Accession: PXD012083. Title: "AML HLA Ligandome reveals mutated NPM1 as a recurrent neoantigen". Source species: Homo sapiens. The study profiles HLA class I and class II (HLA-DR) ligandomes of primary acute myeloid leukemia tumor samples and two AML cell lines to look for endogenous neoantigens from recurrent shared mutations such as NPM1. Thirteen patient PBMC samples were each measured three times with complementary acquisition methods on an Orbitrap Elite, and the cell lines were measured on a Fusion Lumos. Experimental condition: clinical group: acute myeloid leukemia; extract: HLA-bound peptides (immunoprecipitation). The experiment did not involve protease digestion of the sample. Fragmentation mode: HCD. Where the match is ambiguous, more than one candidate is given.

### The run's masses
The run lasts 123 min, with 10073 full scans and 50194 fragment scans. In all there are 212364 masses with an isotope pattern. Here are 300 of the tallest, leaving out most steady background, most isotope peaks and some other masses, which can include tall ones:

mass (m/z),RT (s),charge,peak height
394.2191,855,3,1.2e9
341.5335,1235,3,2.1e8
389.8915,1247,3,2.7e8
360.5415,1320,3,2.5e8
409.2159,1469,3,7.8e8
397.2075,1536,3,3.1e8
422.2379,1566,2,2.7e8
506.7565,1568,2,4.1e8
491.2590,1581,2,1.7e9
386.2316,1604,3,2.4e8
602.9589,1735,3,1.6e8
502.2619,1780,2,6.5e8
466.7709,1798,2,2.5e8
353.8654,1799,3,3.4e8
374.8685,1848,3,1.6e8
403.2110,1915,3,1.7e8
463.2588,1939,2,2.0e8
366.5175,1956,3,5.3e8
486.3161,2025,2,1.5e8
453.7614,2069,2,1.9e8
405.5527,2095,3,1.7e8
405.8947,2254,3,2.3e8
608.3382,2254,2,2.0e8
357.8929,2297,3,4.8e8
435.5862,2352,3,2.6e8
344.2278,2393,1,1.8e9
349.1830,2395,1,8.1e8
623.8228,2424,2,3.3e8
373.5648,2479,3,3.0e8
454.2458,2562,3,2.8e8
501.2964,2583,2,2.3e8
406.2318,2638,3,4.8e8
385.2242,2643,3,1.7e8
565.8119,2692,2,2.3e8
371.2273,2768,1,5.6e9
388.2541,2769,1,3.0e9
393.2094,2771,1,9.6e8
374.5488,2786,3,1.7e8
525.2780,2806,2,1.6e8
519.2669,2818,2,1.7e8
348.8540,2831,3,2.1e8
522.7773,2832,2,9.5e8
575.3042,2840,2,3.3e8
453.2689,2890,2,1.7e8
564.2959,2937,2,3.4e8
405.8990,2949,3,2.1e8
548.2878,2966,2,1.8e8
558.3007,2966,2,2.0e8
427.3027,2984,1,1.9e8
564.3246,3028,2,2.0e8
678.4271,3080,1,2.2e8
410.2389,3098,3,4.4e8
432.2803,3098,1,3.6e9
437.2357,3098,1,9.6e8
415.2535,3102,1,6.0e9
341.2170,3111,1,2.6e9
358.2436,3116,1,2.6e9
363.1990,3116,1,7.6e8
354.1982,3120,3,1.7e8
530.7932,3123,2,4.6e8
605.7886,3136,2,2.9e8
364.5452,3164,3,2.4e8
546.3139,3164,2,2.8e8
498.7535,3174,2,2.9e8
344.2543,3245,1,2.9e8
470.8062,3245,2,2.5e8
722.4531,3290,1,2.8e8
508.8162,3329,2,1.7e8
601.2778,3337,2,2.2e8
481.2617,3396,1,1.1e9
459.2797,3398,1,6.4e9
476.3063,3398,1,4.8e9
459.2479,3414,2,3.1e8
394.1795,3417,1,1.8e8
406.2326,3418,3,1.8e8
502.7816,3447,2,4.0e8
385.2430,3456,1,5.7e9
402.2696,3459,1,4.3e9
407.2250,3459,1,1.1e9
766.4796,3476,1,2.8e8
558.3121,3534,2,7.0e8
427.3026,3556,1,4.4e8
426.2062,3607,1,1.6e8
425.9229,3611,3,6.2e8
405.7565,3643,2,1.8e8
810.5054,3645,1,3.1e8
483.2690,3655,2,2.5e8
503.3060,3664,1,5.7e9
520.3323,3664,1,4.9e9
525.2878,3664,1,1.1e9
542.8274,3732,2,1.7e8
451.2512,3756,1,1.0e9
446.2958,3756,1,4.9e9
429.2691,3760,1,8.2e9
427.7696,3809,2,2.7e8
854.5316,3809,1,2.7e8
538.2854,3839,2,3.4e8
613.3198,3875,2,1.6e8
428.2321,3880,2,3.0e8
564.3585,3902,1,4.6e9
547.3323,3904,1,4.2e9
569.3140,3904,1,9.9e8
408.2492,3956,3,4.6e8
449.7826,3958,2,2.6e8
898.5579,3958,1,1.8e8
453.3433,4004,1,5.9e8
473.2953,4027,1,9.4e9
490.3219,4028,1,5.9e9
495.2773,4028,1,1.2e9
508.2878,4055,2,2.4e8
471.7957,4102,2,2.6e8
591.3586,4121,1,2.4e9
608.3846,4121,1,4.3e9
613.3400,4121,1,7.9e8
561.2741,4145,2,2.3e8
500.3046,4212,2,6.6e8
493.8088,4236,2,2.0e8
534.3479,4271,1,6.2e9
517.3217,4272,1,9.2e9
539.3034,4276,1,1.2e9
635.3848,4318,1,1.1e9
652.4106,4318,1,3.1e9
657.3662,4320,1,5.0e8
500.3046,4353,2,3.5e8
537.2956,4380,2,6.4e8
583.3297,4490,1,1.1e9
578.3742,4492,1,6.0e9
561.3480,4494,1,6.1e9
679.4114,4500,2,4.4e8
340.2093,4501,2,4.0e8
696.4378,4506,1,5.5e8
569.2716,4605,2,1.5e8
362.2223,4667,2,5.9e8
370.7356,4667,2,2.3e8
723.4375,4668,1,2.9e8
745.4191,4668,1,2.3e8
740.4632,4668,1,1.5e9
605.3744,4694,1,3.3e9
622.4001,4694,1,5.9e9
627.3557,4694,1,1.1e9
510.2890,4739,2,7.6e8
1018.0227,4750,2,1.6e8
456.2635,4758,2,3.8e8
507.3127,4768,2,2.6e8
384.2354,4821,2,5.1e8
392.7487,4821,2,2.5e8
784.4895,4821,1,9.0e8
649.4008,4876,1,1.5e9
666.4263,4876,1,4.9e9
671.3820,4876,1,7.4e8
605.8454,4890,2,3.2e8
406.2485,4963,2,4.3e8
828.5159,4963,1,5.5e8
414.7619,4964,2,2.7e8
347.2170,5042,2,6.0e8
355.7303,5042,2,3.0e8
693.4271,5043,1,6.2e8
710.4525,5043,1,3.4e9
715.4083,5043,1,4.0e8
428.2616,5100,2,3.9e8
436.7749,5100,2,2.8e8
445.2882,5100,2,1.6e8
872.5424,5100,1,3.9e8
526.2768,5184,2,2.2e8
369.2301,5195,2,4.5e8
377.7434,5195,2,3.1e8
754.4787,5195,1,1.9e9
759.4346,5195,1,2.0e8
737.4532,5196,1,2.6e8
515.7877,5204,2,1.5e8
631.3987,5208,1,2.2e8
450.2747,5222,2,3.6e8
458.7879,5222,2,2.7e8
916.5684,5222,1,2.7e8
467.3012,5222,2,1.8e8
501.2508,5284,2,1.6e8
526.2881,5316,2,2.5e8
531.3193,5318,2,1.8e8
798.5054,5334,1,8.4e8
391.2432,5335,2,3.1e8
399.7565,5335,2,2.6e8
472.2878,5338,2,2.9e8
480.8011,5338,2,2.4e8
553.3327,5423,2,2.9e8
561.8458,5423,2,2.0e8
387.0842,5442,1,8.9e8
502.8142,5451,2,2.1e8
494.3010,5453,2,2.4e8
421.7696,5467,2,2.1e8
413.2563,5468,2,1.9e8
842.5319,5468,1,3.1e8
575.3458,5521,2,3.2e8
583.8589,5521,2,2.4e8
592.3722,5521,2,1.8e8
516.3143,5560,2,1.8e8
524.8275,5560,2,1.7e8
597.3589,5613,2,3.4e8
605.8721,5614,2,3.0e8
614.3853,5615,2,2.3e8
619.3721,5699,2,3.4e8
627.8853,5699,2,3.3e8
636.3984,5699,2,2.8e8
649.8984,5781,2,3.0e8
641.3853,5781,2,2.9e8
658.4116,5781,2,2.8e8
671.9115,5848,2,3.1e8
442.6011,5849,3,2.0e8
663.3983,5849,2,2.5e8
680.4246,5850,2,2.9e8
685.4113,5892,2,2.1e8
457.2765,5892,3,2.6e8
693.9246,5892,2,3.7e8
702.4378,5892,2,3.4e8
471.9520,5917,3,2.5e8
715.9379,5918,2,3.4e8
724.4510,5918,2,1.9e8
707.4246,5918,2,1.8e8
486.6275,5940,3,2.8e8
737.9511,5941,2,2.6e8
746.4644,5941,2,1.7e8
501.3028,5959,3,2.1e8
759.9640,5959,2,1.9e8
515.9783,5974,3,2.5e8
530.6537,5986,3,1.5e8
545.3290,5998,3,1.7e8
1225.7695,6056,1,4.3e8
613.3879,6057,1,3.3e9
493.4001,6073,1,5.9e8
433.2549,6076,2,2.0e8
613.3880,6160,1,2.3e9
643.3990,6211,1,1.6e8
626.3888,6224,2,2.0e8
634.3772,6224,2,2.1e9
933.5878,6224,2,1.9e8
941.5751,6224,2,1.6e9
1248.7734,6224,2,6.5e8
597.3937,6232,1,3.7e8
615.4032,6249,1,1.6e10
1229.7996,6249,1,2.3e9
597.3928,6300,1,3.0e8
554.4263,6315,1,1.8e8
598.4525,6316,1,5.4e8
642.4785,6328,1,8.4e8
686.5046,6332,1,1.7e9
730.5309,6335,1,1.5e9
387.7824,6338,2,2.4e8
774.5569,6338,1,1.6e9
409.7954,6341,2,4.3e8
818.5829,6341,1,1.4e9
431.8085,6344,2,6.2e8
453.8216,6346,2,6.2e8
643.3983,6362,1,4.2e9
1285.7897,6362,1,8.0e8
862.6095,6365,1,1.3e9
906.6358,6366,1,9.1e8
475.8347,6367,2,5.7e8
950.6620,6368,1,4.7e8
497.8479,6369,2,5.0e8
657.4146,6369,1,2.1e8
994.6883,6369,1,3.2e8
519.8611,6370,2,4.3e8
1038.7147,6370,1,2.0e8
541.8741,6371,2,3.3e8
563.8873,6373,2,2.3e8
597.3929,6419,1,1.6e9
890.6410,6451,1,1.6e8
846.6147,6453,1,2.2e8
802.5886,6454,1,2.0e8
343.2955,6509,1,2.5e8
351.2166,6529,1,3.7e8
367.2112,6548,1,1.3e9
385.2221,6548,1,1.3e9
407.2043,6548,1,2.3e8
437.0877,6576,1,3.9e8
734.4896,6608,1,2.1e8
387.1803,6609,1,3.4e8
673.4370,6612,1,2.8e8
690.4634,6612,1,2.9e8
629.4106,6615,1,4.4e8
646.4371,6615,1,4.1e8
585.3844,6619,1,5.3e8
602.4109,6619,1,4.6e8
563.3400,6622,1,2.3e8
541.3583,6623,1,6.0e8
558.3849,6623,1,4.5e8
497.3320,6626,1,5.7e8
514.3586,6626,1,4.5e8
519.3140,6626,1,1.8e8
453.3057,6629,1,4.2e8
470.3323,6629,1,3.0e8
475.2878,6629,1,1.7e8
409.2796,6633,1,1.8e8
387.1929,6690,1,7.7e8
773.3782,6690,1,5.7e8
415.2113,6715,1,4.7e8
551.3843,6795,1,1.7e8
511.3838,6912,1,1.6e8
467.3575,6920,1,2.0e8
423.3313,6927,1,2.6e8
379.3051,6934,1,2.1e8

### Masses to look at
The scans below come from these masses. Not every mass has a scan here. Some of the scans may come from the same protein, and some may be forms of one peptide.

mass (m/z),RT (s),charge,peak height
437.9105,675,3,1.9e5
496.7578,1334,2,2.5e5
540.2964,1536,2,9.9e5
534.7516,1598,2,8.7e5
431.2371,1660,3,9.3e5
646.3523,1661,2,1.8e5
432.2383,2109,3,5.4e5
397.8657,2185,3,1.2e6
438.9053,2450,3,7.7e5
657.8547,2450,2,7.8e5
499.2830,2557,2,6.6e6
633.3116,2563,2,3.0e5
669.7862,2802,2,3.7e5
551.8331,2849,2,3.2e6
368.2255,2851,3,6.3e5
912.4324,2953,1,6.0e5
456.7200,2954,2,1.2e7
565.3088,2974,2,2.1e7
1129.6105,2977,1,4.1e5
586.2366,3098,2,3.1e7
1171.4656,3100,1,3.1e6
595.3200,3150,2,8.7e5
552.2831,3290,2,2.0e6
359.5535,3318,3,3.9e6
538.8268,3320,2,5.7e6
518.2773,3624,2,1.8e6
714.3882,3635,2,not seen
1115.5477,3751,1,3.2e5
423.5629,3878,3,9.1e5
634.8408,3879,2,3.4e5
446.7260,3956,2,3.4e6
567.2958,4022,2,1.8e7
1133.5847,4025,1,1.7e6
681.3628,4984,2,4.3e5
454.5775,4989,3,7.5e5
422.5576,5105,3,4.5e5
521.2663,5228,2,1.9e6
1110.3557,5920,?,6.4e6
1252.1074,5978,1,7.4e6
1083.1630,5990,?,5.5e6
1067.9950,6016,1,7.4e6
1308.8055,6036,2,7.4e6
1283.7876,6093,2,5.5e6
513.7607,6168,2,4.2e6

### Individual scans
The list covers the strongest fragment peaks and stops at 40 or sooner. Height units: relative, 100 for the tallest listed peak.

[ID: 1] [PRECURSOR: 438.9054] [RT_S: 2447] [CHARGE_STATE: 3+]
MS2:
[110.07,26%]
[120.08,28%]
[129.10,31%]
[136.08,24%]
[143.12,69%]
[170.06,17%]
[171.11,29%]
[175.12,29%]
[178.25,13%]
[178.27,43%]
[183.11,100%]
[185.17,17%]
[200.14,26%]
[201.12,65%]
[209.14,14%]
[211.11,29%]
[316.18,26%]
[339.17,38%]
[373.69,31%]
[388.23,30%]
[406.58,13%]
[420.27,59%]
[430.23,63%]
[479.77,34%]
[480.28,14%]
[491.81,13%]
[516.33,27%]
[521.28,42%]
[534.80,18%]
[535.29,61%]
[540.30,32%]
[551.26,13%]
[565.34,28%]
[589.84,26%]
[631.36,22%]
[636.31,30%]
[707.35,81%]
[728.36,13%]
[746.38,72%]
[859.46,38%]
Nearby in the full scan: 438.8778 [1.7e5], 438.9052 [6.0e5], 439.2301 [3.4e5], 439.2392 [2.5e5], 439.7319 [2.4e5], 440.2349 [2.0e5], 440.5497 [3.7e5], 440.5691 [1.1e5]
First choice: EVQVLDDKNVR
How sure: 99%
From: Cilia- and flagella-associated protein 20 (CFAP20, Q9Y6A4)
Annotation:
175.12 y_1
388.23 y_3
516.33 y_4
631.36 y_5
316.18 y_5^2+
746.38 y_6
373.69 y_6^2+
859.46 y_7
430.23 y_7^2+
479.77 y_8^2+
728.36 y_6-18
534.80 y_9-18^2+
535.29 y_9-17^2+
211.11 b_2-18
339.17 b_3-18
201.12 a_2

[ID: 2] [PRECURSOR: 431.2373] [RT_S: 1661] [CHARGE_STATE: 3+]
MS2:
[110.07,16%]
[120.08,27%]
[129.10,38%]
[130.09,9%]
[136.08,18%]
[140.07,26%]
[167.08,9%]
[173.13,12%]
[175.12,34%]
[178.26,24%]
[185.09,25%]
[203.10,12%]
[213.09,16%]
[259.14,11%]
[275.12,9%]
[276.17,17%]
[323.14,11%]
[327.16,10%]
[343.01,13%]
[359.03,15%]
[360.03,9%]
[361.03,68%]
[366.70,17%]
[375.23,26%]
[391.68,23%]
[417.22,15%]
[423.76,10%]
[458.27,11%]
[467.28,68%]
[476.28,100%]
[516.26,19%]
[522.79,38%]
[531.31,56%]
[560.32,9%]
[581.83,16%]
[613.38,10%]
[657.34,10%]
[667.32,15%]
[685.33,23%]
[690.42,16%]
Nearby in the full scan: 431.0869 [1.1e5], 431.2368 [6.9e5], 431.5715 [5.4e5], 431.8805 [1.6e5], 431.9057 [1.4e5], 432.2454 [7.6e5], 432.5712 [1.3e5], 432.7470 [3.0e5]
First choice: ETQSRTITVTR
How sure: 99%
From: Neuroblast differentiation-associated protein AHNAK (AHNAK, Q09666)
Annotation:
175.12 y_1
276.17 y_2
375.23 y_3
476.28 y_4
690.42 y_6
423.76 y_7^2+
467.28 y_8^2+
531.31 y_9^2+
581.83 y_10^2+
259.14 y_2-17
458.27 y_4-18
522.79 y_9-17^2+
213.09 b_2-18
685.33 b_6-18
203.10 a_2

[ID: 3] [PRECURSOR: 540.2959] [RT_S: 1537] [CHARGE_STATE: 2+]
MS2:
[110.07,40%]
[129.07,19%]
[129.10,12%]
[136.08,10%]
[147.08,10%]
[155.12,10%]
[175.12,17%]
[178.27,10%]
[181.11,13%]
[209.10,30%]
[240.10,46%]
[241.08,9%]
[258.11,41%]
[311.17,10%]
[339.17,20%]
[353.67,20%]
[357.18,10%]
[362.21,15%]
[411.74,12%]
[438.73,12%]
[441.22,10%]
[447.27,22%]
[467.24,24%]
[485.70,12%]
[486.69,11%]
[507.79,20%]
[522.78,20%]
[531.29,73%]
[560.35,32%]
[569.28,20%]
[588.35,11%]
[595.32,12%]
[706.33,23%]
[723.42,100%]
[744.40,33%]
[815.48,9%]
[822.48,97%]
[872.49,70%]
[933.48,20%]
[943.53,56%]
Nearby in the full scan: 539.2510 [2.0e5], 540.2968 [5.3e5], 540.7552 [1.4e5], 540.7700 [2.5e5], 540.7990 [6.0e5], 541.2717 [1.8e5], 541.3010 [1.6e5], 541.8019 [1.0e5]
First choice: EQVYIRGSK
How sure: 99%
From: Small nuclear ribonucleoprotein Sm D3 (SNRPD3, P62318)
Annotation:
447.27 y_4
560.35 y_5
723.42 y_6
362.21 y_6^2+
822.48 y_7
411.74 y_7^2+
258.11 b_2
357.18 b_3
933.48 b_8
467.24 b_8^2+
129.10 y_1-18
240.10 b_2-18
241.08 b_2-17
339.17 b_3-18
531.29 parent-18^2+
136.08 Y immonium
Apparently also in the isolation window: HAGNIIATQR, 2+, precursor 540.80. Ions: y_1 175.12, b_2 209.10, y_5 588.35, y_7 815.48, y_8 872.49, y_9 943.53

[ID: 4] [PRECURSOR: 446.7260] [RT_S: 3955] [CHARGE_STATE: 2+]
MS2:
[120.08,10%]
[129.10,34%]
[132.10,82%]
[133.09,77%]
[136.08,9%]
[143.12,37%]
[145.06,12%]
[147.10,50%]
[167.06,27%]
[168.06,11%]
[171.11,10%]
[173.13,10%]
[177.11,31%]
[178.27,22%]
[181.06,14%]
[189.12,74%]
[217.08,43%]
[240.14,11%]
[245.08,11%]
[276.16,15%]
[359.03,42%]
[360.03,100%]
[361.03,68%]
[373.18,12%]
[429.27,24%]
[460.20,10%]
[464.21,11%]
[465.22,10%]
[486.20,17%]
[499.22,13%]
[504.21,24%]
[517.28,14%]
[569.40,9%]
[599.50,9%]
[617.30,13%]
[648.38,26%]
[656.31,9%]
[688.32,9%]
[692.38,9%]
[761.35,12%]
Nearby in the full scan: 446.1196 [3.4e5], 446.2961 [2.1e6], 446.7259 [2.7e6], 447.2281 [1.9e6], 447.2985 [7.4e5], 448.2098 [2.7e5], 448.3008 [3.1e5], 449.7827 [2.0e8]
First choice: DEKMLSGL
How sure: 99%
From: Condensin complex subunit 2 (NCAPH, Q15003)
Annotation:
132.10 y_1
189.12 y_2
276.16 y_3
648.38 y_6
245.08 b_2
373.18 b_3
504.21 b_4
617.30 b_5
761.35 b_7
171.11 y_2-18
486.20 b_4-18
217.08 a_2

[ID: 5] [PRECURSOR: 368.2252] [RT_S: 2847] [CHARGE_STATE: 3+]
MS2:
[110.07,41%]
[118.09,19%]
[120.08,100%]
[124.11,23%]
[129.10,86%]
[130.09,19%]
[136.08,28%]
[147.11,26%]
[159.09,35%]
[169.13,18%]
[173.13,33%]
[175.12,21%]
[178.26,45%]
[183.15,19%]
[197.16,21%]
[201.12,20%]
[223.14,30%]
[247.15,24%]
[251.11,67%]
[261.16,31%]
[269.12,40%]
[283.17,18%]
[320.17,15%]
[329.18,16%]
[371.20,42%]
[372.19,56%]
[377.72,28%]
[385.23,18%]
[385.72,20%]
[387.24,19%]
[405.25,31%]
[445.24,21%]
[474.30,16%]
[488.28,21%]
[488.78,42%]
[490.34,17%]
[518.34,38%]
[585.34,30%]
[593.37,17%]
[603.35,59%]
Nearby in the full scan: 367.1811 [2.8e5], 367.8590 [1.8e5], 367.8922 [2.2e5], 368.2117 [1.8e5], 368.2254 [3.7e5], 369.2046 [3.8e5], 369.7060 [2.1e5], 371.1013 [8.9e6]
First choice: KLYLPVQNK
How sure: 99%
From: Cilia- and flagella-associated protein 20 (CFAP20, Q9Y6A4)
Annotation:
147.11 y_1
261.16 y_2
488.28 y_4
585.34 y_5
405.25 b_3
518.34 b_4
129.10 y_1-18
130.09 y_1-17
372.19 y_3-17
387.24 b_3-18
490.34 a_4
136.08 Y immonium

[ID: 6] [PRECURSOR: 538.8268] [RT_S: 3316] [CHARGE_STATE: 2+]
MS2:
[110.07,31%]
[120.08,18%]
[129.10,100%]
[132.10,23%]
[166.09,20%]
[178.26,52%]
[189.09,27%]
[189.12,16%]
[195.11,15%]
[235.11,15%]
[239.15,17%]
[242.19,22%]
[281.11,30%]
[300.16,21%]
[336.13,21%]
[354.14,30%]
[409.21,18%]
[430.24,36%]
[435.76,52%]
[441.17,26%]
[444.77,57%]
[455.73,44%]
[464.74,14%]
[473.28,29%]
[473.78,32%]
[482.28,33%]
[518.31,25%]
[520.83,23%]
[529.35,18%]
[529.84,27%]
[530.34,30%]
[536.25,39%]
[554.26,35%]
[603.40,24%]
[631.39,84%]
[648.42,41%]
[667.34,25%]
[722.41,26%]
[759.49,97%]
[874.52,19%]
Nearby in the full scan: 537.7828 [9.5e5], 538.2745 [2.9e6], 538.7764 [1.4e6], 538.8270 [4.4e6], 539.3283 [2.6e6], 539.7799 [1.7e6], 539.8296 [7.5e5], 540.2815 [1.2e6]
First choice: VRYVLKEGL
How sure: 99%
From: 1-acyl-sn-glycerol-3-phosphate acyltransferase epsilon (AGPAT5, Q9NUQ2)
Annotation:
132.10 y_1
189.12 y_2
518.31 b_4
631.39 b_5
759.49 b_6
444.77 b_7^2+
473.28 b_8^2+
300.16 y_3-18
239.15 b_2-17
435.76 b_7-18^2+
603.40 a_5
473.78 b_8^2+ 13C
Apparently also in the isolation window: SEHSIIKDF, 2+, precursor 538.27. Ions: y_1 166.09, y_2 281.11, b_3 354.14, y_3 409.21, b_4 441.17, b_5 554.26, b_6 667.34, y_6 722.41

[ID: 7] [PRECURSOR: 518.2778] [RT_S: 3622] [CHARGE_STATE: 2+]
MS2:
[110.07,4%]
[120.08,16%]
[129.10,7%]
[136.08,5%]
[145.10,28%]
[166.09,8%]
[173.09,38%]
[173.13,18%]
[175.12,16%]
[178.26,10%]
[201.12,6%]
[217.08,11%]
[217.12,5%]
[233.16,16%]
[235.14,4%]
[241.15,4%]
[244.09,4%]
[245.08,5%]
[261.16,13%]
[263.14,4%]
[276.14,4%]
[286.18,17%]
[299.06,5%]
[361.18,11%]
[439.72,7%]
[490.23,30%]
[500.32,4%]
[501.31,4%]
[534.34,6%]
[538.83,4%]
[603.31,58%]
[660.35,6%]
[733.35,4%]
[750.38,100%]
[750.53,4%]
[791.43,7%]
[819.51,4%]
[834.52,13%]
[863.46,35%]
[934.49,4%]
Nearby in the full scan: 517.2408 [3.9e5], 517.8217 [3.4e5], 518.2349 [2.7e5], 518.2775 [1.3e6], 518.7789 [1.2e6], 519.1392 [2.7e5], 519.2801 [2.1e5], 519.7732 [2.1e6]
First choice: TAIFIEADR
How sure: 99%
From: Protein spinster homolog 1 (SPNS1, Q9H2V7)
Annotation:
175.12 y_1
361.18 y_3
490.23 y_4
603.31 y_5
750.38 y_6
863.46 y_7
934.49 y_8
173.09 b_2
286.18 b_3
733.35 y_6-17
145.10 a_2
233.16 IF-28 internal
261.16 IF internal
120.08 F immonium

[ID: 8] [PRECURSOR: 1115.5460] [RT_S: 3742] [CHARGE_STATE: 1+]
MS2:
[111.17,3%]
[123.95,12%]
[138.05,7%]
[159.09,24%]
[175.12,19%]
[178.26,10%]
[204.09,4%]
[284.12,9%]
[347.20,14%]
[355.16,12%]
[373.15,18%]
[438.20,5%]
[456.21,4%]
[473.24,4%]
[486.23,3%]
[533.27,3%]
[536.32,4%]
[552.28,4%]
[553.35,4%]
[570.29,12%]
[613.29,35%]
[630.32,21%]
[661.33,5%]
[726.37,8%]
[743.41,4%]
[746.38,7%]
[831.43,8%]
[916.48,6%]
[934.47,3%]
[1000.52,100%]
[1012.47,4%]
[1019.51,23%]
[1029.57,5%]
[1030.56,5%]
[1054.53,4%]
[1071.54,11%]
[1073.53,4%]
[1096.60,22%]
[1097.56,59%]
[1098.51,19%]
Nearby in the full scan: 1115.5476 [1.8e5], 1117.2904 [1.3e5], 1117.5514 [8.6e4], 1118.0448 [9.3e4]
First choice: DAWLPGEATR
How sure: 99%
From: Trafficking protein particle complex subunit 12 (TRAPPC12, Q8WVT3)
Annotation:
175.12 y_1
347.20 y_3
533.27 y_5
630.32 y_6
743.41 y_7
1000.52 y_9
373.15 b_3
486.23 b_4
613.29 y_6-17
726.37 y_7-17
1098.51 parent-17
284.12 PGE internal
456.21 PGEAT internal
159.09 W immonium

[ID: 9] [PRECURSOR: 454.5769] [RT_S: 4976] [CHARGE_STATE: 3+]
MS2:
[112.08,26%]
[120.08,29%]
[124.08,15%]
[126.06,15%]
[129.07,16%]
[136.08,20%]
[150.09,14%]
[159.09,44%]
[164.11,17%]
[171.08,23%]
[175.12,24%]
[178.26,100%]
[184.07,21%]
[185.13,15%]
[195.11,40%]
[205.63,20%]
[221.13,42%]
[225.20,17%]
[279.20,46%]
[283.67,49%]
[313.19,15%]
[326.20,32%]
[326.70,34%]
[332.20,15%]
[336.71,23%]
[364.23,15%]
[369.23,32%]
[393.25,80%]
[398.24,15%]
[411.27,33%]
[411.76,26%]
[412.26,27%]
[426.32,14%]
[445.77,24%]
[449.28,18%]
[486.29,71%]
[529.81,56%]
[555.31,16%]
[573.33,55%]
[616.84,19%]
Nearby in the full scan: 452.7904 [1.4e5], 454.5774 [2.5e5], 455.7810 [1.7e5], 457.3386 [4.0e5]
First choice: ESSSWLDIIRR
How sure: 99%
From: Myotubularin-related protein 12 (MTMR12, Q9C0I1)
Annotation:
175.12 y_1
279.20 y_4^2+
336.71 y_5^2+
393.25 y_6^2+
486.29 y_7^2+
529.81 y_8^2+
573.33 y_9^2+
616.84 y_10^2+
159.09 W immonium

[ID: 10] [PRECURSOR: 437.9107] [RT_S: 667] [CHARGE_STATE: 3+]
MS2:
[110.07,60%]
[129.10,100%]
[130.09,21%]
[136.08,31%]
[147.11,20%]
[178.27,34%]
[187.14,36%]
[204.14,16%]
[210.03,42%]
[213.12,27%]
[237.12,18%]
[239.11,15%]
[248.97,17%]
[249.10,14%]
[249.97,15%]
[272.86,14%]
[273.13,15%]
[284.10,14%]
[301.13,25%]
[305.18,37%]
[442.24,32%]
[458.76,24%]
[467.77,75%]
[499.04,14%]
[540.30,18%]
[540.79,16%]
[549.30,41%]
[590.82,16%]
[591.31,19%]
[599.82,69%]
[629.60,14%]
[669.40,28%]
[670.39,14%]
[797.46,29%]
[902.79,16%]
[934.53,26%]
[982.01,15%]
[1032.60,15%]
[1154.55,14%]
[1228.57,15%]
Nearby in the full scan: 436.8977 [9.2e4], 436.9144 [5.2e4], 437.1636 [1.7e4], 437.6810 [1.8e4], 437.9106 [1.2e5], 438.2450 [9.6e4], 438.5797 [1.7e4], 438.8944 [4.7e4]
First choice: LTYHQKVHTGK
How sure: 99%
From: Zinc finger protein 227 (ZNF227, Q86WZ6)
Annotation:
147.11 y_1
204.14 y_2
305.18 y_3
442.24 y_4
669.40 y_6
797.46 y_7
934.53 y_8
467.77 y_8^2+
549.30 y_9^2+
599.82 y_10^2+
129.10 y_1-18
130.09 y_1-17
458.76 y_8-18^2+
540.30 y_9-18^2+
540.79 y_9-17^2+
590.82 y_10-18^2+
591.31 y_10-17^2+
187.14 a_2
239.11 HT internal
273.13 YH-28 internal
301.13 YH internal
110.07 H immonium
136.08 Y immonium

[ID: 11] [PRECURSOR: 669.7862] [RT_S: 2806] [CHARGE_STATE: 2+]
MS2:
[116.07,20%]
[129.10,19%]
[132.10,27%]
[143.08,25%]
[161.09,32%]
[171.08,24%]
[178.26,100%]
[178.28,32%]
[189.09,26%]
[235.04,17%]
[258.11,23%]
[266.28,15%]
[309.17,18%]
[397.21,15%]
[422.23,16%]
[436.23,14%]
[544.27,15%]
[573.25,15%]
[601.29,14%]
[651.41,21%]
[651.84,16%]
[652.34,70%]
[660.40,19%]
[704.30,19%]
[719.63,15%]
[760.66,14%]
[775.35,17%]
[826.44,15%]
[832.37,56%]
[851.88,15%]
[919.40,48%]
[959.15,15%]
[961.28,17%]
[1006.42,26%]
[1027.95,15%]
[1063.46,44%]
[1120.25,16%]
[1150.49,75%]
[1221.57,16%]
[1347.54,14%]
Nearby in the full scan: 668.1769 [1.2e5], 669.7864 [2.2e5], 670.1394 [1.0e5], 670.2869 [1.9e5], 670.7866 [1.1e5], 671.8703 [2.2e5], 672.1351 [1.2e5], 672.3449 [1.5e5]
First choice: STSGSSGACGFSYK
How sure: 99%
From: Melanoma-associated antigen D2 (MAGED2, Q9UNF1)
Annotation:
397.21 y_3
544.27 y_4
601.29 y_5
704.30 y_6
775.35 y_7
832.37 y_8
919.40 y_9
1006.42 y_10
1063.46 y_11
1150.49 y_12
189.09 b_2
129.10 y_1-18
171.08 b_2-18
258.11 b_3-18
161.09 a_2

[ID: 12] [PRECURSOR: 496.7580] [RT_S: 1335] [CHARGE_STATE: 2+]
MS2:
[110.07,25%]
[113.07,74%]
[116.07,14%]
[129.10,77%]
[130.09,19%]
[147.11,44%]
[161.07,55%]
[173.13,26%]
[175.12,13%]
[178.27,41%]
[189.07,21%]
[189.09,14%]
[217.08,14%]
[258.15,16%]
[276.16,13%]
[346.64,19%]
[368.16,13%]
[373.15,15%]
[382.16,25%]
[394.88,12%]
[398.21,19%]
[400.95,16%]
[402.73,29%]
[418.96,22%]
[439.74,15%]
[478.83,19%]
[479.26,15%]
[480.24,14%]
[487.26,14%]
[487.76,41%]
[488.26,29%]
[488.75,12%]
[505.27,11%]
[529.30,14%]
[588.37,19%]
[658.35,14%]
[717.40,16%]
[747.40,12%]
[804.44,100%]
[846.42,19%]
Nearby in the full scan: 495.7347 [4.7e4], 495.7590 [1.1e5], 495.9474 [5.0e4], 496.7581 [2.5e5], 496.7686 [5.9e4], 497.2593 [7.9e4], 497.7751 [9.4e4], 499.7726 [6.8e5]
First choice: GMSEKAIEK
How sure: 99%
From: Bombesin receptor-activated protein C6orf89 (C6orf89, Q6UWU4)
Annotation:
147.11 y_1
276.16 y_2
588.37 y_5
717.40 y_6
804.44 y_7
402.73 y_7^2+
189.07 b_2
846.42 b_8
129.10 y_1-18
130.09 y_1-17
258.15 y_2-18
161.07 a_2

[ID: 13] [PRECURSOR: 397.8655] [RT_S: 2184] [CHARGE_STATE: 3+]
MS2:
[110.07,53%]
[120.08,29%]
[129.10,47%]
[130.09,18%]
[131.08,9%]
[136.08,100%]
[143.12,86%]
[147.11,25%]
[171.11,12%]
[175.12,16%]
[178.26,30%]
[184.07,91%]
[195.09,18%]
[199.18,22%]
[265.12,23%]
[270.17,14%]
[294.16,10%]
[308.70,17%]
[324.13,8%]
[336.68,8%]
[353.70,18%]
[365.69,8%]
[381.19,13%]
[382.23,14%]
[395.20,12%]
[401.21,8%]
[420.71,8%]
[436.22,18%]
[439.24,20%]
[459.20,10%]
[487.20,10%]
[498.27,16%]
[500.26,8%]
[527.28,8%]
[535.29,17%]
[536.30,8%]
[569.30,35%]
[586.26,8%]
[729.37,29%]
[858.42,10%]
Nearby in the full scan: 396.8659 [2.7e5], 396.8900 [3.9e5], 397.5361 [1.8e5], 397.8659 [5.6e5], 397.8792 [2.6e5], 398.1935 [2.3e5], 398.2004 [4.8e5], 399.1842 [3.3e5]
First choice: AVYEGHVSCVK
How sure: 99%
From: Myotrophin (MTPN, P58546)
Annotation:
147.11 y_1
436.22 y_4
535.29 y_5
336.68 y_6^2+
729.37 y_7
858.42 y_8
171.11 b_2
129.10 y_1-18
130.09 y_1-17
420.71 y_8-18^2+
143.12 a_2
195.09 GH internal
294.16 GHV internal
324.13 EGH internal
487.20 YEGH internal
110.07 H immonium
136.08 Y immonium

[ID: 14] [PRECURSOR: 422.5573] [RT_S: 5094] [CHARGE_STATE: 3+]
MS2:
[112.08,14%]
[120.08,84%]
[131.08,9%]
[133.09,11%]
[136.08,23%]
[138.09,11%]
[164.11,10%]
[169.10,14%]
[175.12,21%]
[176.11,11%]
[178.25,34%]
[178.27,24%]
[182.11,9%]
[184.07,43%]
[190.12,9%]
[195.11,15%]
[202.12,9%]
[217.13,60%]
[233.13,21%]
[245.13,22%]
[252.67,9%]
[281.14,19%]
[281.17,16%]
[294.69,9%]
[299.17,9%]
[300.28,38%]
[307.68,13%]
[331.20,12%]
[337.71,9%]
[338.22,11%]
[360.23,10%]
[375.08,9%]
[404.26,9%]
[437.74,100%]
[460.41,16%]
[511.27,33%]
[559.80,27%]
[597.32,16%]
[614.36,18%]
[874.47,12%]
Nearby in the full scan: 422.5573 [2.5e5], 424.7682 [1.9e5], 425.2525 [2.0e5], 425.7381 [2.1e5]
First choice: FPFPYPWRR
How sure: 99%
From: Bombesin receptor-activated protein C6orf89 (C6orf89, Q6UWU4)
Annotation:
175.12 y_1
614.36 y_4
307.68 y_4^2+
874.47 y_6
437.74 y_6^2+
511.27 y_7^2+
559.80 y_8^2+
245.13 b_2
597.32 y_4-17
299.17 y_4-17^2+
217.13 a_2
120.08 F immonium
136.08 Y immonium

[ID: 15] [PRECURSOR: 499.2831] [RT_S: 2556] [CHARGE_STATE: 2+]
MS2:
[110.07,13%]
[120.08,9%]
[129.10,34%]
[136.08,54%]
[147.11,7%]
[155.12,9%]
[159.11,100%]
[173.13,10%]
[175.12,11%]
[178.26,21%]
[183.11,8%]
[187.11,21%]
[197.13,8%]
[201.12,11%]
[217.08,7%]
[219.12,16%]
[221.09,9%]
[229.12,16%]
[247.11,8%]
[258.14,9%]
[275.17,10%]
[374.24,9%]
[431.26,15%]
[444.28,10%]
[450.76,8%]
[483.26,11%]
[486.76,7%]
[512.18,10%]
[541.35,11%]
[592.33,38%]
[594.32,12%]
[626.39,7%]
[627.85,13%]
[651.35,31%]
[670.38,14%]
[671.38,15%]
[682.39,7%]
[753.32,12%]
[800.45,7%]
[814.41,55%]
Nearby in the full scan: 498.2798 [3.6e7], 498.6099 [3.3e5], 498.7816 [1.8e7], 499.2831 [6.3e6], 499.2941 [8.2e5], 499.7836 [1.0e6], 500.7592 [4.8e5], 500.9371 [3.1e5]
First choice: not identified

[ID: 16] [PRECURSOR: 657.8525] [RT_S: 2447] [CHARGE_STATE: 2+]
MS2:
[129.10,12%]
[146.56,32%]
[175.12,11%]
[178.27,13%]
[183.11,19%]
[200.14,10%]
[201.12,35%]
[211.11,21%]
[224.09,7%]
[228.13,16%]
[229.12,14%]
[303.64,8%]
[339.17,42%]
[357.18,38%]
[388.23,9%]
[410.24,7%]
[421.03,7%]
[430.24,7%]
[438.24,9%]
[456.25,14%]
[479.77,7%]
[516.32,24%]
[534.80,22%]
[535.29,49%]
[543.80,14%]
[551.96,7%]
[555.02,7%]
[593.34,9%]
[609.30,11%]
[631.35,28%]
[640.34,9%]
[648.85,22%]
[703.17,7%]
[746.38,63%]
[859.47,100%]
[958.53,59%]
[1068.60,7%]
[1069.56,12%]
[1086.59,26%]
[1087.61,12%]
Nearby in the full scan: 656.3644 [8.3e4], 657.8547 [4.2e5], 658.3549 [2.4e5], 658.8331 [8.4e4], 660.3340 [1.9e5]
The same neutral mass as scan 1, at another charge and at about the same time. The peaks in common include that scan's y_1, y_3, y_4, y_5, y_6, y_7, y_7^2+ and y_8^2+.
First choice: EVQVLDDKNVR
How sure: 99%
From: Cilia- and flagella-associated protein 20 (CFAP20, Q9Y6A4)
Annotation:
175.12 y_1
388.23 y_3
516.32 y_4
631.35 y_5
746.38 y_6
859.47 y_7
430.24 y_7^2+
958.53 y_8
479.77 y_8^2+
1086.59 y_9
543.80 y_9^2+
593.34 y_10^2+
229.12 b_2
357.18 b_3
456.25 b_4
1068.60 y_9-18
1069.56 y_9-17
534.80 y_9-18^2+
535.29 y_9-17^2+
211.11 b_2-18
339.17 b_3-18
438.24 b_4-18
201.12 a_2
648.85 parent-18^2+
200.14 VQ-28 internal
228.13 VQ internal

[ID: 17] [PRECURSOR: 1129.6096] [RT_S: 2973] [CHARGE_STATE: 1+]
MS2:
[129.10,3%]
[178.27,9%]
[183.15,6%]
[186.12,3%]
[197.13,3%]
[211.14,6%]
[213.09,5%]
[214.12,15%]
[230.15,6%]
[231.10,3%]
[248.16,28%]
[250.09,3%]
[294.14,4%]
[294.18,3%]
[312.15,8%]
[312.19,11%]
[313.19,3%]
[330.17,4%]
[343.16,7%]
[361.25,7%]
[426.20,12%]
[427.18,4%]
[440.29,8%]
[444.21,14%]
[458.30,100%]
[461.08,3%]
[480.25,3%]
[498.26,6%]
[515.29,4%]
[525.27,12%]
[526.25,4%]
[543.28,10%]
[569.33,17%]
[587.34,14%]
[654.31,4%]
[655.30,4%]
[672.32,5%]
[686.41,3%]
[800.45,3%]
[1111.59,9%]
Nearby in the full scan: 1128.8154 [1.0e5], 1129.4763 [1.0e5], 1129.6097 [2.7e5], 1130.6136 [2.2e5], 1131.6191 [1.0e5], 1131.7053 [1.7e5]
First choice: ETVNVEPLTK
How sure: 99%
From: Dynactin subunit 1 (DCTN1, Q14203)
Annotation:
248.16 y_2
361.25 y_3
458.30 y_4
587.34 y_5
686.41 y_6
800.45 y_7
231.10 b_2
330.17 b_3
444.21 b_4
543.28 b_5
672.32 b_6
129.10 y_1-18
230.15 y_2-18
440.29 y_4-18
569.33 y_5-18
525.27 b_5-18
526.25 b_5-17
654.31 b_6-18
655.30 b_6-17
515.29 a_5
1111.59 parent-18
183.15 PL-28 internal
186.12 VN-28 internal
211.14 PL internal
214.12 VN internal
294.18 PLT-18 internal
312.19 PLT internal
313.19 VNV internal
343.16 NVE internal

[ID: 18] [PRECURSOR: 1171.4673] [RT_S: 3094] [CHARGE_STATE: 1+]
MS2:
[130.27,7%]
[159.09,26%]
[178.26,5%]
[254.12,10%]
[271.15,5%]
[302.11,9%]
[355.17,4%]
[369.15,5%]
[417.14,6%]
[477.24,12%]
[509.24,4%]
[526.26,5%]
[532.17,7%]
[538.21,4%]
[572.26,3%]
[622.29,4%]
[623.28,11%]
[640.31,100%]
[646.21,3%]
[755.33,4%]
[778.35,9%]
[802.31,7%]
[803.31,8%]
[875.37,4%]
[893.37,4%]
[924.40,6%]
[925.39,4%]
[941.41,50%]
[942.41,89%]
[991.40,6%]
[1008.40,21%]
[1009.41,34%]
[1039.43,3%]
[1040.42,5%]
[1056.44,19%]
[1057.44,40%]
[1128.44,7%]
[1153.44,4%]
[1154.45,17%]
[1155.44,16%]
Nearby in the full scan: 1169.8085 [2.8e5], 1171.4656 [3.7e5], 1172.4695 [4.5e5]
First choice: DDWDNRTSY
How sure: 99%
From: Lysine-specific demethylase 5B (KDM5B, Q9UGL1)
Annotation:
526.26 y_4
640.31 y_5
755.33 y_6
941.41 y_7
1056.44 y_8
417.14 b_3
532.17 b_4
646.21 b_5
802.31 b_6
509.24 y_4-17
622.29 y_5-18
623.28 y_5-17
1153.44 parent-18
1154.45 parent-17
271.15 NR internal
302.11 DW internal
572.26 WDNR internal
159.09 W immonium
803.31 b_6 13C

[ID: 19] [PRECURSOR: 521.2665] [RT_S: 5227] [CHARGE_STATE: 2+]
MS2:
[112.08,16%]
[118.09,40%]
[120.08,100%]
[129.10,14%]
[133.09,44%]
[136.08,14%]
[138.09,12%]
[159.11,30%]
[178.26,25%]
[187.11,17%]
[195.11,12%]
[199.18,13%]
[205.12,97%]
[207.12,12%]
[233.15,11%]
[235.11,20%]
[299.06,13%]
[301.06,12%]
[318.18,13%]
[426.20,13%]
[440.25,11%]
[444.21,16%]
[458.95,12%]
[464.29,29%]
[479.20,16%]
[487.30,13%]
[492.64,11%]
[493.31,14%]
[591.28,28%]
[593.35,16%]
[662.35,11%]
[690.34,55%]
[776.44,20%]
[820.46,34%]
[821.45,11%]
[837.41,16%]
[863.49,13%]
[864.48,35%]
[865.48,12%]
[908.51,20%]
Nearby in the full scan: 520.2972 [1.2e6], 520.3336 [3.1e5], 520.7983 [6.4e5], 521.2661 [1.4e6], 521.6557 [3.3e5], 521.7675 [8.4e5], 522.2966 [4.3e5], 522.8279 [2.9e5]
First choice: DEKAFVFSV
How sure: 99%
From: UPF0547 protein C16orf87 (C16orf87, Q6PH81)
Annotation:
118.09 y_1
205.12 y_2
444.21 b_4
591.28 b_5
690.34 b_6
837.41 b_7
187.11 y_2-18
426.20 b_4-18
662.35 a_6
235.11 FS internal
318.18 AFV internal
120.08 F immonium

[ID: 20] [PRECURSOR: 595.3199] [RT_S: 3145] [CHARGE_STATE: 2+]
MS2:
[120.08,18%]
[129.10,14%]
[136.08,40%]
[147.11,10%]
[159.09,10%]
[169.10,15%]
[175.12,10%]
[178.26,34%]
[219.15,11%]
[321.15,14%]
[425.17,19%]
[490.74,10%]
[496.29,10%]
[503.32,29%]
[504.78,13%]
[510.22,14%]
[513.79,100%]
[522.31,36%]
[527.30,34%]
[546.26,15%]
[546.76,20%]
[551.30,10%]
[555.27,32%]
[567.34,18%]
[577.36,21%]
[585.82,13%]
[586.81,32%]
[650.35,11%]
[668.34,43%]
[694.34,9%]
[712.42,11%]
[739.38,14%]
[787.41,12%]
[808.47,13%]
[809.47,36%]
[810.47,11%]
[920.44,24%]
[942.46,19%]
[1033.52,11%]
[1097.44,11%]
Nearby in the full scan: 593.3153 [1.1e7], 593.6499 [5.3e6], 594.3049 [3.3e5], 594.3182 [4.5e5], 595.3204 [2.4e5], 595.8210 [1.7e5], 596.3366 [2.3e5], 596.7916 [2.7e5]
First choice: RLPEGDALRY
How sure: 99%
From: Lysine-specific demethylase 5B (KDM5B, Q9UGL1)
Annotation:
522.31 y_4
694.34 y_6
920.44 y_8
1033.52 y_9
496.29 b_4
668.34 b_6
739.38 b_7
504.78 b_9^2+
321.15 y_2-17
586.81 parent-17^2+
136.08 Y immonium

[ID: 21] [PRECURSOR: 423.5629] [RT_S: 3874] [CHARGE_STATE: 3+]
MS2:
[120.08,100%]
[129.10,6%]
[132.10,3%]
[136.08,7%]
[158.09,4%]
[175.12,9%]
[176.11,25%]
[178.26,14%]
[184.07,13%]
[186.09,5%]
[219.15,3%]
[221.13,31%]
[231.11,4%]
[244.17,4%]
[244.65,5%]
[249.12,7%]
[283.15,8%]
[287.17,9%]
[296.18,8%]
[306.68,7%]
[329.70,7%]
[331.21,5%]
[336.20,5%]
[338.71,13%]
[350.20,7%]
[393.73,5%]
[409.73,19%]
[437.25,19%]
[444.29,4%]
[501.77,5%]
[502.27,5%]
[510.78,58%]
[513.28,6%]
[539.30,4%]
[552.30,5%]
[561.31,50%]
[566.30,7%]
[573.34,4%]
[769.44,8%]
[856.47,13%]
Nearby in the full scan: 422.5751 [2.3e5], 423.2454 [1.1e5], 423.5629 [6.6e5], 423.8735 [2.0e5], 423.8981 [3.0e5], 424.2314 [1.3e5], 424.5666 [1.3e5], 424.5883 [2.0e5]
First choice: FTFSGRELVGR
How sure: 99%
From: Neuroblast differentiation-associated protein AHNAK (AHNAK, Q09666)
Annotation:
175.12 y_1
331.21 y_3
444.29 y_4
573.34 y_5
287.17 y_5^2+
393.73 y_7^2+
437.25 y_8^2+
510.78 y_9^2+
561.31 y_10^2+
249.12 b_2
158.09 y_1-17
769.44 y_7-17
856.47 y_8-17
501.77 y_9-18^2+
502.27 y_9-17^2+
552.30 y_10-18^2+
231.11 b_2-18
221.13 a_2
120.08 F immonium

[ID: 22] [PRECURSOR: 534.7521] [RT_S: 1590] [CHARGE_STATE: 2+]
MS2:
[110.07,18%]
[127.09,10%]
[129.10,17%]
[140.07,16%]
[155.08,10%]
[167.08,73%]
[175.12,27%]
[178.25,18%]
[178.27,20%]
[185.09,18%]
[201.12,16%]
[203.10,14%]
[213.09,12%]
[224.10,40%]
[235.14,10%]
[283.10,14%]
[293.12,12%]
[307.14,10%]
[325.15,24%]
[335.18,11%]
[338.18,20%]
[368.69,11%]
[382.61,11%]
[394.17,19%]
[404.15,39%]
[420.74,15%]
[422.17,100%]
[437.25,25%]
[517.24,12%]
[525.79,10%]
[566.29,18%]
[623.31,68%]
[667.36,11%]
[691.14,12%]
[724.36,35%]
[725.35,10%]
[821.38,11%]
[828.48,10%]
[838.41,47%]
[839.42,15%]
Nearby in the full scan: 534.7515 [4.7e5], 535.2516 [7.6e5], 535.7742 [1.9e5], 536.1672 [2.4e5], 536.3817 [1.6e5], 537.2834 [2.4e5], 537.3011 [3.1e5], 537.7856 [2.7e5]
First choice: ETNTGEVYR
How sure: 99%
From: Small nuclear ribonucleoprotein Sm D3 (SNRPD3, P62318)
Annotation:
175.12 y_1
338.18 y_2
437.25 y_3
566.29 y_4
623.31 y_5
724.36 y_6
838.41 y_7
821.38 y_7-17
213.09 b_2-18
203.10 a_2

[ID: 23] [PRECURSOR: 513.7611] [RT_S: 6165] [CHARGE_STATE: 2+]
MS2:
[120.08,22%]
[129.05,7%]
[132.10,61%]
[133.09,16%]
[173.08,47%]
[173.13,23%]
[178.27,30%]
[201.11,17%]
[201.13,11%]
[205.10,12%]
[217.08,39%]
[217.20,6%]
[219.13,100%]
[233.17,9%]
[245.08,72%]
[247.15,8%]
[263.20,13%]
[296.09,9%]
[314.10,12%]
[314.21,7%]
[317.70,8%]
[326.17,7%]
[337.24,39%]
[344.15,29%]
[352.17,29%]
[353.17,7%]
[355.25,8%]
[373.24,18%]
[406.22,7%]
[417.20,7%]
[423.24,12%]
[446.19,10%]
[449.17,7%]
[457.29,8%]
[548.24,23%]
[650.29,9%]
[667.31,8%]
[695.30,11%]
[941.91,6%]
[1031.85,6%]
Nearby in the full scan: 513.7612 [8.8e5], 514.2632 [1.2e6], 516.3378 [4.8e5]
First choice: DEVFGFISL
How sure: 99%
From: BRCA2 and CDKN1A-interacting protein (BCCIP, Q9P287)
Annotation:
132.10 y_1
219.13 y_2
245.08 b_2
344.15 b_3
548.24 b_5
695.30 b_6
201.13 y_2-18
314.21 y_3-18
217.08 a_2
667.31 a_6
205.10 FG internal
247.15 VF internal
352.17 FGF internal
120.08 F immonium

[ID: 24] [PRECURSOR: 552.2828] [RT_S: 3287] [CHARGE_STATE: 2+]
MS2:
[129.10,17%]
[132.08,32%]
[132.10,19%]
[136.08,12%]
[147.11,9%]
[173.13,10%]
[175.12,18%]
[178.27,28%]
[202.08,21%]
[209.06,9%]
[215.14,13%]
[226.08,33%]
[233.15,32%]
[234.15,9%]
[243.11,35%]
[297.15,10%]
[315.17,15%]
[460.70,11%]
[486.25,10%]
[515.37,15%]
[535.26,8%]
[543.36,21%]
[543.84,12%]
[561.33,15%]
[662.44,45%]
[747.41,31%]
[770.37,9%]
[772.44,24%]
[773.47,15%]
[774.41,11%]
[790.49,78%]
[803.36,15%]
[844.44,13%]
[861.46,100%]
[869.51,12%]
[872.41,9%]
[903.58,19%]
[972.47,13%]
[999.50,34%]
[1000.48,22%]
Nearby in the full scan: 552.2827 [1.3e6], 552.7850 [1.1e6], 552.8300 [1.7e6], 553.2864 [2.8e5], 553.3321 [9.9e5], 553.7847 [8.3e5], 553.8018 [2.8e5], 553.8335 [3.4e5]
First choice: NQNWRATTL
How sure: 99%
From: Condensin complex subunit 2 (NCAPH, Q15003)
Annotation:
132.10 y_1
233.15 y_2
561.33 y_5
747.41 y_6
861.46 y_7
243.11 b_2
770.37 b_6
972.47 b_8
215.14 y_2-18
844.44 y_7-17
486.25 y_8-18^2+
226.08 b_2-17
Apparently also in the isolation window: NSIQFVIKR, 2+, precursor 552.83. Ions: y_1 175.12, b_2 202.08, b_3 315.17, y_4 515.37, y_5 662.44, y_6 790.49, y_7 903.58

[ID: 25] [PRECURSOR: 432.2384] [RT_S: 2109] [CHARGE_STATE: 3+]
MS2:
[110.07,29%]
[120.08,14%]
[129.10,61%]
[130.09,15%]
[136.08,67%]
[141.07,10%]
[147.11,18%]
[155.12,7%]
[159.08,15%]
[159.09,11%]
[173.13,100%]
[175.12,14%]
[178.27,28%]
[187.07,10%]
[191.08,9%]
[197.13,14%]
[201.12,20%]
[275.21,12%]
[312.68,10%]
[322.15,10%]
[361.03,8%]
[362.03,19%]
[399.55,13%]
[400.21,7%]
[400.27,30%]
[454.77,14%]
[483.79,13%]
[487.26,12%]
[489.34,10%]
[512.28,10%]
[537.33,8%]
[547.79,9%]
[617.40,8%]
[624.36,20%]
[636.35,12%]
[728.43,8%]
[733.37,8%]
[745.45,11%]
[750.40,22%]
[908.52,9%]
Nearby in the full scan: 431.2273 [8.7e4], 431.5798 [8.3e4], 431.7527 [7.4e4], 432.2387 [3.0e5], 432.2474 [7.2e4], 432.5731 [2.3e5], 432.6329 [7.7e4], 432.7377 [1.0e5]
First choice: TVADYQQTIKK
How sure: 99%
From: Dynactin subunit 1 (DCTN1, Q14203)
Annotation:
147.11 y_1
275.21 y_2
489.34 y_4
617.40 y_5
745.45 y_6
908.52 y_7
454.77 y_7^2+
512.28 y_8^2+
547.79 y_9^2+
201.12 b_2
129.10 y_1-18
130.09 y_1-17
728.43 y_6-17
173.13 a_2
159.08 AD-28 internal
187.07 AD internal
136.08 Y immonium

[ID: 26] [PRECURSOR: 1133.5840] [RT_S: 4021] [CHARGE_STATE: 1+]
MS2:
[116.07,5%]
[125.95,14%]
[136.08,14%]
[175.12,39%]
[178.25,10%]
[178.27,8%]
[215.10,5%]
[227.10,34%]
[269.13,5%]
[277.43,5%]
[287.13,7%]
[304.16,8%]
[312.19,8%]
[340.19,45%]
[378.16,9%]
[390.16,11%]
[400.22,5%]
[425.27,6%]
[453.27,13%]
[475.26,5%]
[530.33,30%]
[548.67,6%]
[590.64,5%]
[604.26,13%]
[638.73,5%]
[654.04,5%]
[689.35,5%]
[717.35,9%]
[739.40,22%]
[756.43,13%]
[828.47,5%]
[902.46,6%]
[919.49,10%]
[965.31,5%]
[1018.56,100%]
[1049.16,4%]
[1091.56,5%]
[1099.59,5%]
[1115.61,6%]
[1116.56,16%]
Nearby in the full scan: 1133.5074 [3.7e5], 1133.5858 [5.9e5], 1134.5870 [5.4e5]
First choice: DVYPEIIER
How sure: 99%
From: Melanoma-associated antigen D2 (MAGED2, Q9UNF1) (or a close relative)
Annotation:
175.12 y_1
304.16 y_2
530.33 y_4
756.43 y_6
919.49 y_7
1018.56 y_8
215.10 b_2
378.16 b_3
604.26 b_5
717.35 b_6
739.40 y_6-17
902.46 y_7-17
689.35 a_6
1116.56 parent-17
227.10 PE internal
340.19 PEI internal
390.16 YPE internal
453.27 PEII internal
136.08 Y immonium

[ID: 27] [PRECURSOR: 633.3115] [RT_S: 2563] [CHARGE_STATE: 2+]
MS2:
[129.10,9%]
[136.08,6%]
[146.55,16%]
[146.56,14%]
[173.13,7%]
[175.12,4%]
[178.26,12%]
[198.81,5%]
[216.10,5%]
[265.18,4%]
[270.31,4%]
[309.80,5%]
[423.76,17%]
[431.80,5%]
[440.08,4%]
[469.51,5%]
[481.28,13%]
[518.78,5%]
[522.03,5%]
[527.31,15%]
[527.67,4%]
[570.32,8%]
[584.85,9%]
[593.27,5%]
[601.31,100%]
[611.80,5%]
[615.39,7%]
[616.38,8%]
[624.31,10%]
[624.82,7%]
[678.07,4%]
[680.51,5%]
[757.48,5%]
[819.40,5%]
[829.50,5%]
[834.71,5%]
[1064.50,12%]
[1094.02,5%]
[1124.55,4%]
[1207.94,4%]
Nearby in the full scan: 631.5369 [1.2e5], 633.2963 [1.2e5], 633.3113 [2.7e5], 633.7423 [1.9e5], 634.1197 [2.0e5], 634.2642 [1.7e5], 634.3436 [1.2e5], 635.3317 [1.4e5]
First choice: unidentified

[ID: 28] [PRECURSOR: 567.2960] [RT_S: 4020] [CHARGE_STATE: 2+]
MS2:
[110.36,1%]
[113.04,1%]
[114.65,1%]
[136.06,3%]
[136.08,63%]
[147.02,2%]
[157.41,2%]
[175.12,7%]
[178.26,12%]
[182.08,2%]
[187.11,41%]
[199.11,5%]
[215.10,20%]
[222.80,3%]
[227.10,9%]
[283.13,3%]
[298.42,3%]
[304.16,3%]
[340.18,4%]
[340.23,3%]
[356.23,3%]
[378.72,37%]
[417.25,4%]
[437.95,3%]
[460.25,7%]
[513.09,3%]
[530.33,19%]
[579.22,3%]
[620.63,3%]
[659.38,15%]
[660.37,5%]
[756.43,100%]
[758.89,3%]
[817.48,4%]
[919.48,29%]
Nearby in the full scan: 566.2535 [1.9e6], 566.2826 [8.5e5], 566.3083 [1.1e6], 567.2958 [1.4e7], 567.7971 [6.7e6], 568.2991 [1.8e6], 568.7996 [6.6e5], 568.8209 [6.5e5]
The same neutral mass as scan 26, at another charge and at about the same time. Recurring here: that scan's b_2, y_1, y_2, y_4, y_6 and y_7.
First choice: DVYPEIIER
How sure: 99%
From: Melanoma-associated antigen D2 (MAGED2, Q9UNF1) (or a close relative)
Annotation:
175.12 y_1
304.16 y_2
417.25 y_3
530.33 y_4
659.38 y_5
756.43 y_6
378.72 y_6^2+
919.48 y_7
460.25 y_7^2+
215.10 b_2
187.11 a_2
199.11 PE-28 internal
227.10 PE internal
136.08 Y immonium

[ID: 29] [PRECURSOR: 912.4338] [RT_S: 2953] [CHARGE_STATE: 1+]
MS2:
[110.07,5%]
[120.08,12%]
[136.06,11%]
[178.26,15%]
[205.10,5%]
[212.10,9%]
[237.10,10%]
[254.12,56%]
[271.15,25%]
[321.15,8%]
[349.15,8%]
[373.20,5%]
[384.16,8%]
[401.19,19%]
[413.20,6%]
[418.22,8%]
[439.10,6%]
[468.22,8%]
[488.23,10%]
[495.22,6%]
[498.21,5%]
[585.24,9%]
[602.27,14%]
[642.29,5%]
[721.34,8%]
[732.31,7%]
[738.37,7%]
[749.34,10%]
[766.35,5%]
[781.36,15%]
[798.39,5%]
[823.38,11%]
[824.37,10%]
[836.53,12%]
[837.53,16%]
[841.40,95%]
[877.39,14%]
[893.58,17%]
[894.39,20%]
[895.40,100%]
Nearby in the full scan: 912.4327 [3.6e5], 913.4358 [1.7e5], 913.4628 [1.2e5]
First choice: NRFSGGFGA
How sure: 99%
From: ATP-dependent RNA helicase DDX3Y (DDX3Y, O15523)
Annotation:
495.22 y_6
642.29 y_7
798.39 y_8
271.15 b_2
418.22 b_3
766.35 b_7
823.38 b_8
781.36 y_8-17
488.23 b_4-17
602.27 b_6-17
749.34 b_7-17
738.37 a_7
895.40 parent-17
349.15 FSGG internal
120.08 F immonium

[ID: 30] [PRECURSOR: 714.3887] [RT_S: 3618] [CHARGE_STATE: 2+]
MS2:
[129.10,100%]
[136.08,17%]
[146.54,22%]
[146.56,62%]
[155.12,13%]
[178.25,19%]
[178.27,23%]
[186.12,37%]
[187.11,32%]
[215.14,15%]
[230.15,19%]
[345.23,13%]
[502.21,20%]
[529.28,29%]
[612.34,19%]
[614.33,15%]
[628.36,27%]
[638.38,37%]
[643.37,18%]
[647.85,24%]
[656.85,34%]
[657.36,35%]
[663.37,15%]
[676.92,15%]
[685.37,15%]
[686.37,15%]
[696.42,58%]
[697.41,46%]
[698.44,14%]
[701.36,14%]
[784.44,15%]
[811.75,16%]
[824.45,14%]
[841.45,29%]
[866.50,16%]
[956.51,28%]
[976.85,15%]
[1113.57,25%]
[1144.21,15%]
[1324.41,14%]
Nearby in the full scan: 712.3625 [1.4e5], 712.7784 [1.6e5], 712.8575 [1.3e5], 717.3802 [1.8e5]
First choice: [Acetyl]-MLGKGVVGGGGGTKAP
How sure: 99%
From: Myotubularin-related protein 12 (MTMR12, Q9C0I1)
Annotation:
187.11 y_2
701.36 y_9
956.51 y_12
529.28 b_5
628.36 b_6
784.44 b_8
841.45 b_9
1113.57 b_13
656.85 b_15^2+
612.34 b_14-18^2+
647.85 b_15-18^2+
657.36 b_15^2+ 13C

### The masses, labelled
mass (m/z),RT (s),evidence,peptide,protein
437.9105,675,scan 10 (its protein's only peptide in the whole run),LTYHQKVHTGK,ZNF227 (rests on one peptide)
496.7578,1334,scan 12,GMSEKAIEK,C6orf89
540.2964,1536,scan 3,EQVYIRGSK,SNRPD3
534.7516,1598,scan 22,ETNTGEVYR,SNRPD3
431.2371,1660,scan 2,ETQSRTITVTR,AHNAK
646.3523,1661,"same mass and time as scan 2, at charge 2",ETQSRTITVTR,AHNAK
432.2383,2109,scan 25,TVADYQQTIKK,DCTN1
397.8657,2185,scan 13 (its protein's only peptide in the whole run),AVYEGHVSCVK,MTPN (rests on one peptide)
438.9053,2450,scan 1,EVQVLDDKNVR,CFAP20
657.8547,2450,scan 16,EVQVLDDKNVR,CFAP20
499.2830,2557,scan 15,unknown,-
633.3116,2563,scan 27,unknown,-
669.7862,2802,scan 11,STSGSSGACGFSYK,MAGED2
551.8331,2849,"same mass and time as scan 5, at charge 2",KLYLPVQNK,CFAP20
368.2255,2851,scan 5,KLYLPVQNK,CFAP20
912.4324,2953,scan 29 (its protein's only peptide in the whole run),NRFSGGFGA,DDX3Y (rests on one peptide)
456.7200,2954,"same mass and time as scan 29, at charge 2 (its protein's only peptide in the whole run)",NRFSGGFGA,DDX3Y (rests on one peptide)
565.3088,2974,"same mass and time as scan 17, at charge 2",ETVNVEPLTK,DCTN1
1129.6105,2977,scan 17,ETVNVEPLTK,DCTN1
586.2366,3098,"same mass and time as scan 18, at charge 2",DDWDNRTSY,KDM5B
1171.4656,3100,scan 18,DDWDNRTSY,KDM5B
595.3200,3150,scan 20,RLPEGDALRY,KDM5B
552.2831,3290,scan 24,NQNWRATTL,NCAPH
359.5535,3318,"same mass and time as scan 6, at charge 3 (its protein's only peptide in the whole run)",VRYVLKEGL,AGPAT5 (rests on one peptide)
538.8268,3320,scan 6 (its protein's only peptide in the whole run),VRYVLKEGL,AGPAT5 (rests on one peptide)
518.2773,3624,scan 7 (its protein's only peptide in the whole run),TAIFIEADR,SPNS1 (rests on one peptide)
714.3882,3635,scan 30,[Acetyl]-MLGKGVVGGGGGTKAP,MTMR12
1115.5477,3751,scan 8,DAWLPGEATR,TRAPPC12
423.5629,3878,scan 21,FTFSGRELVGR,AHNAK
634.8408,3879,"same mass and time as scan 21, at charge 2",FTFSGRELVGR,AHNAK
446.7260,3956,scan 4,DEKMLSGL,NCAPH
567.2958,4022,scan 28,DVYPEIIER,MAGED2 (or a close relative)
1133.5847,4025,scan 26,DVYPEIIER,MAGED2 (or a close relative)
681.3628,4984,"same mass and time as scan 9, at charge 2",ESSSWLDIIRR,MTMR12
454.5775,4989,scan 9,ESSSWLDIIRR,MTMR12
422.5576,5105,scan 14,FPFPYPWRR,C6orf89
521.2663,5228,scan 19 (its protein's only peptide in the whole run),DEKAFVFSV,C16orf87 (rests on one peptide)
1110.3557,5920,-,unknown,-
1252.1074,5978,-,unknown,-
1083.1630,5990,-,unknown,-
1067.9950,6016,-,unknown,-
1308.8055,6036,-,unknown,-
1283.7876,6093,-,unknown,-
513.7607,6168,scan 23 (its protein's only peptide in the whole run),DEVFGFISL,BCCIP (rests on one peptide)

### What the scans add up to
- Scans 1, 5 and 16: 2 peptides of Cilia- and flagella-associated protein 20 (CFAP20, Q9Y6A4). These scans cover residues 90-100 and 182-190 of its 193 residues.
- Scans 2 and 21: 2 peptides of Neuroblast differentiation-associated protein AHNAK (AHNAK, Q09666). These scans cover residues 145-155 and 5666-5676 of its 5890 residues.
- Scans 3 and 22: 2 peptides of Small nuclear ribonucleoprotein Sm D3 (SNRPD3, P62318). These scans cover residues 21-29 and 59-67 of its 126 residues.
- Scans 4 and 24: 2 peptides of Condensin complex subunit 2 (NCAPH, Q15003). These scans cover residues 500-508 and 683-690 of its 741 residues.
- Scans 9 and 30: 2 peptides of Myotubularin-related protein 12 (MTMR12, Q9C0I1). These scans cover residues 1-16 and 358-368 of its 747 residues.
- Scans 11, 26 and 28: 2 peptides of Melanoma-associated antigen D2 (MAGED2, Q9UNF1). These scans cover residues 315-323 and 593-606 of its 606 residues. 1 of the peptides could also come from a close relative.
- Scans 12 and 14: 2 peptides of Bombesin receptor-activated protein C6orf89 (C6orf89, Q6UWU4). These scans cover residues 29-37 and 226-234 of its 347 residues.
- Scans 17 and 25: 2 peptides of Dynactin subunit 1 (DCTN1, Q14203). These scans cover residues 509-519 and 713-722 of its 1278 residues.
- Scans 18 and 20: 2 peptides of Lysine-specific demethylase 5B (KDM5B, Q9UGL1). These scans cover residues 1245-1254 and 1317-1325 of its 1544 residues.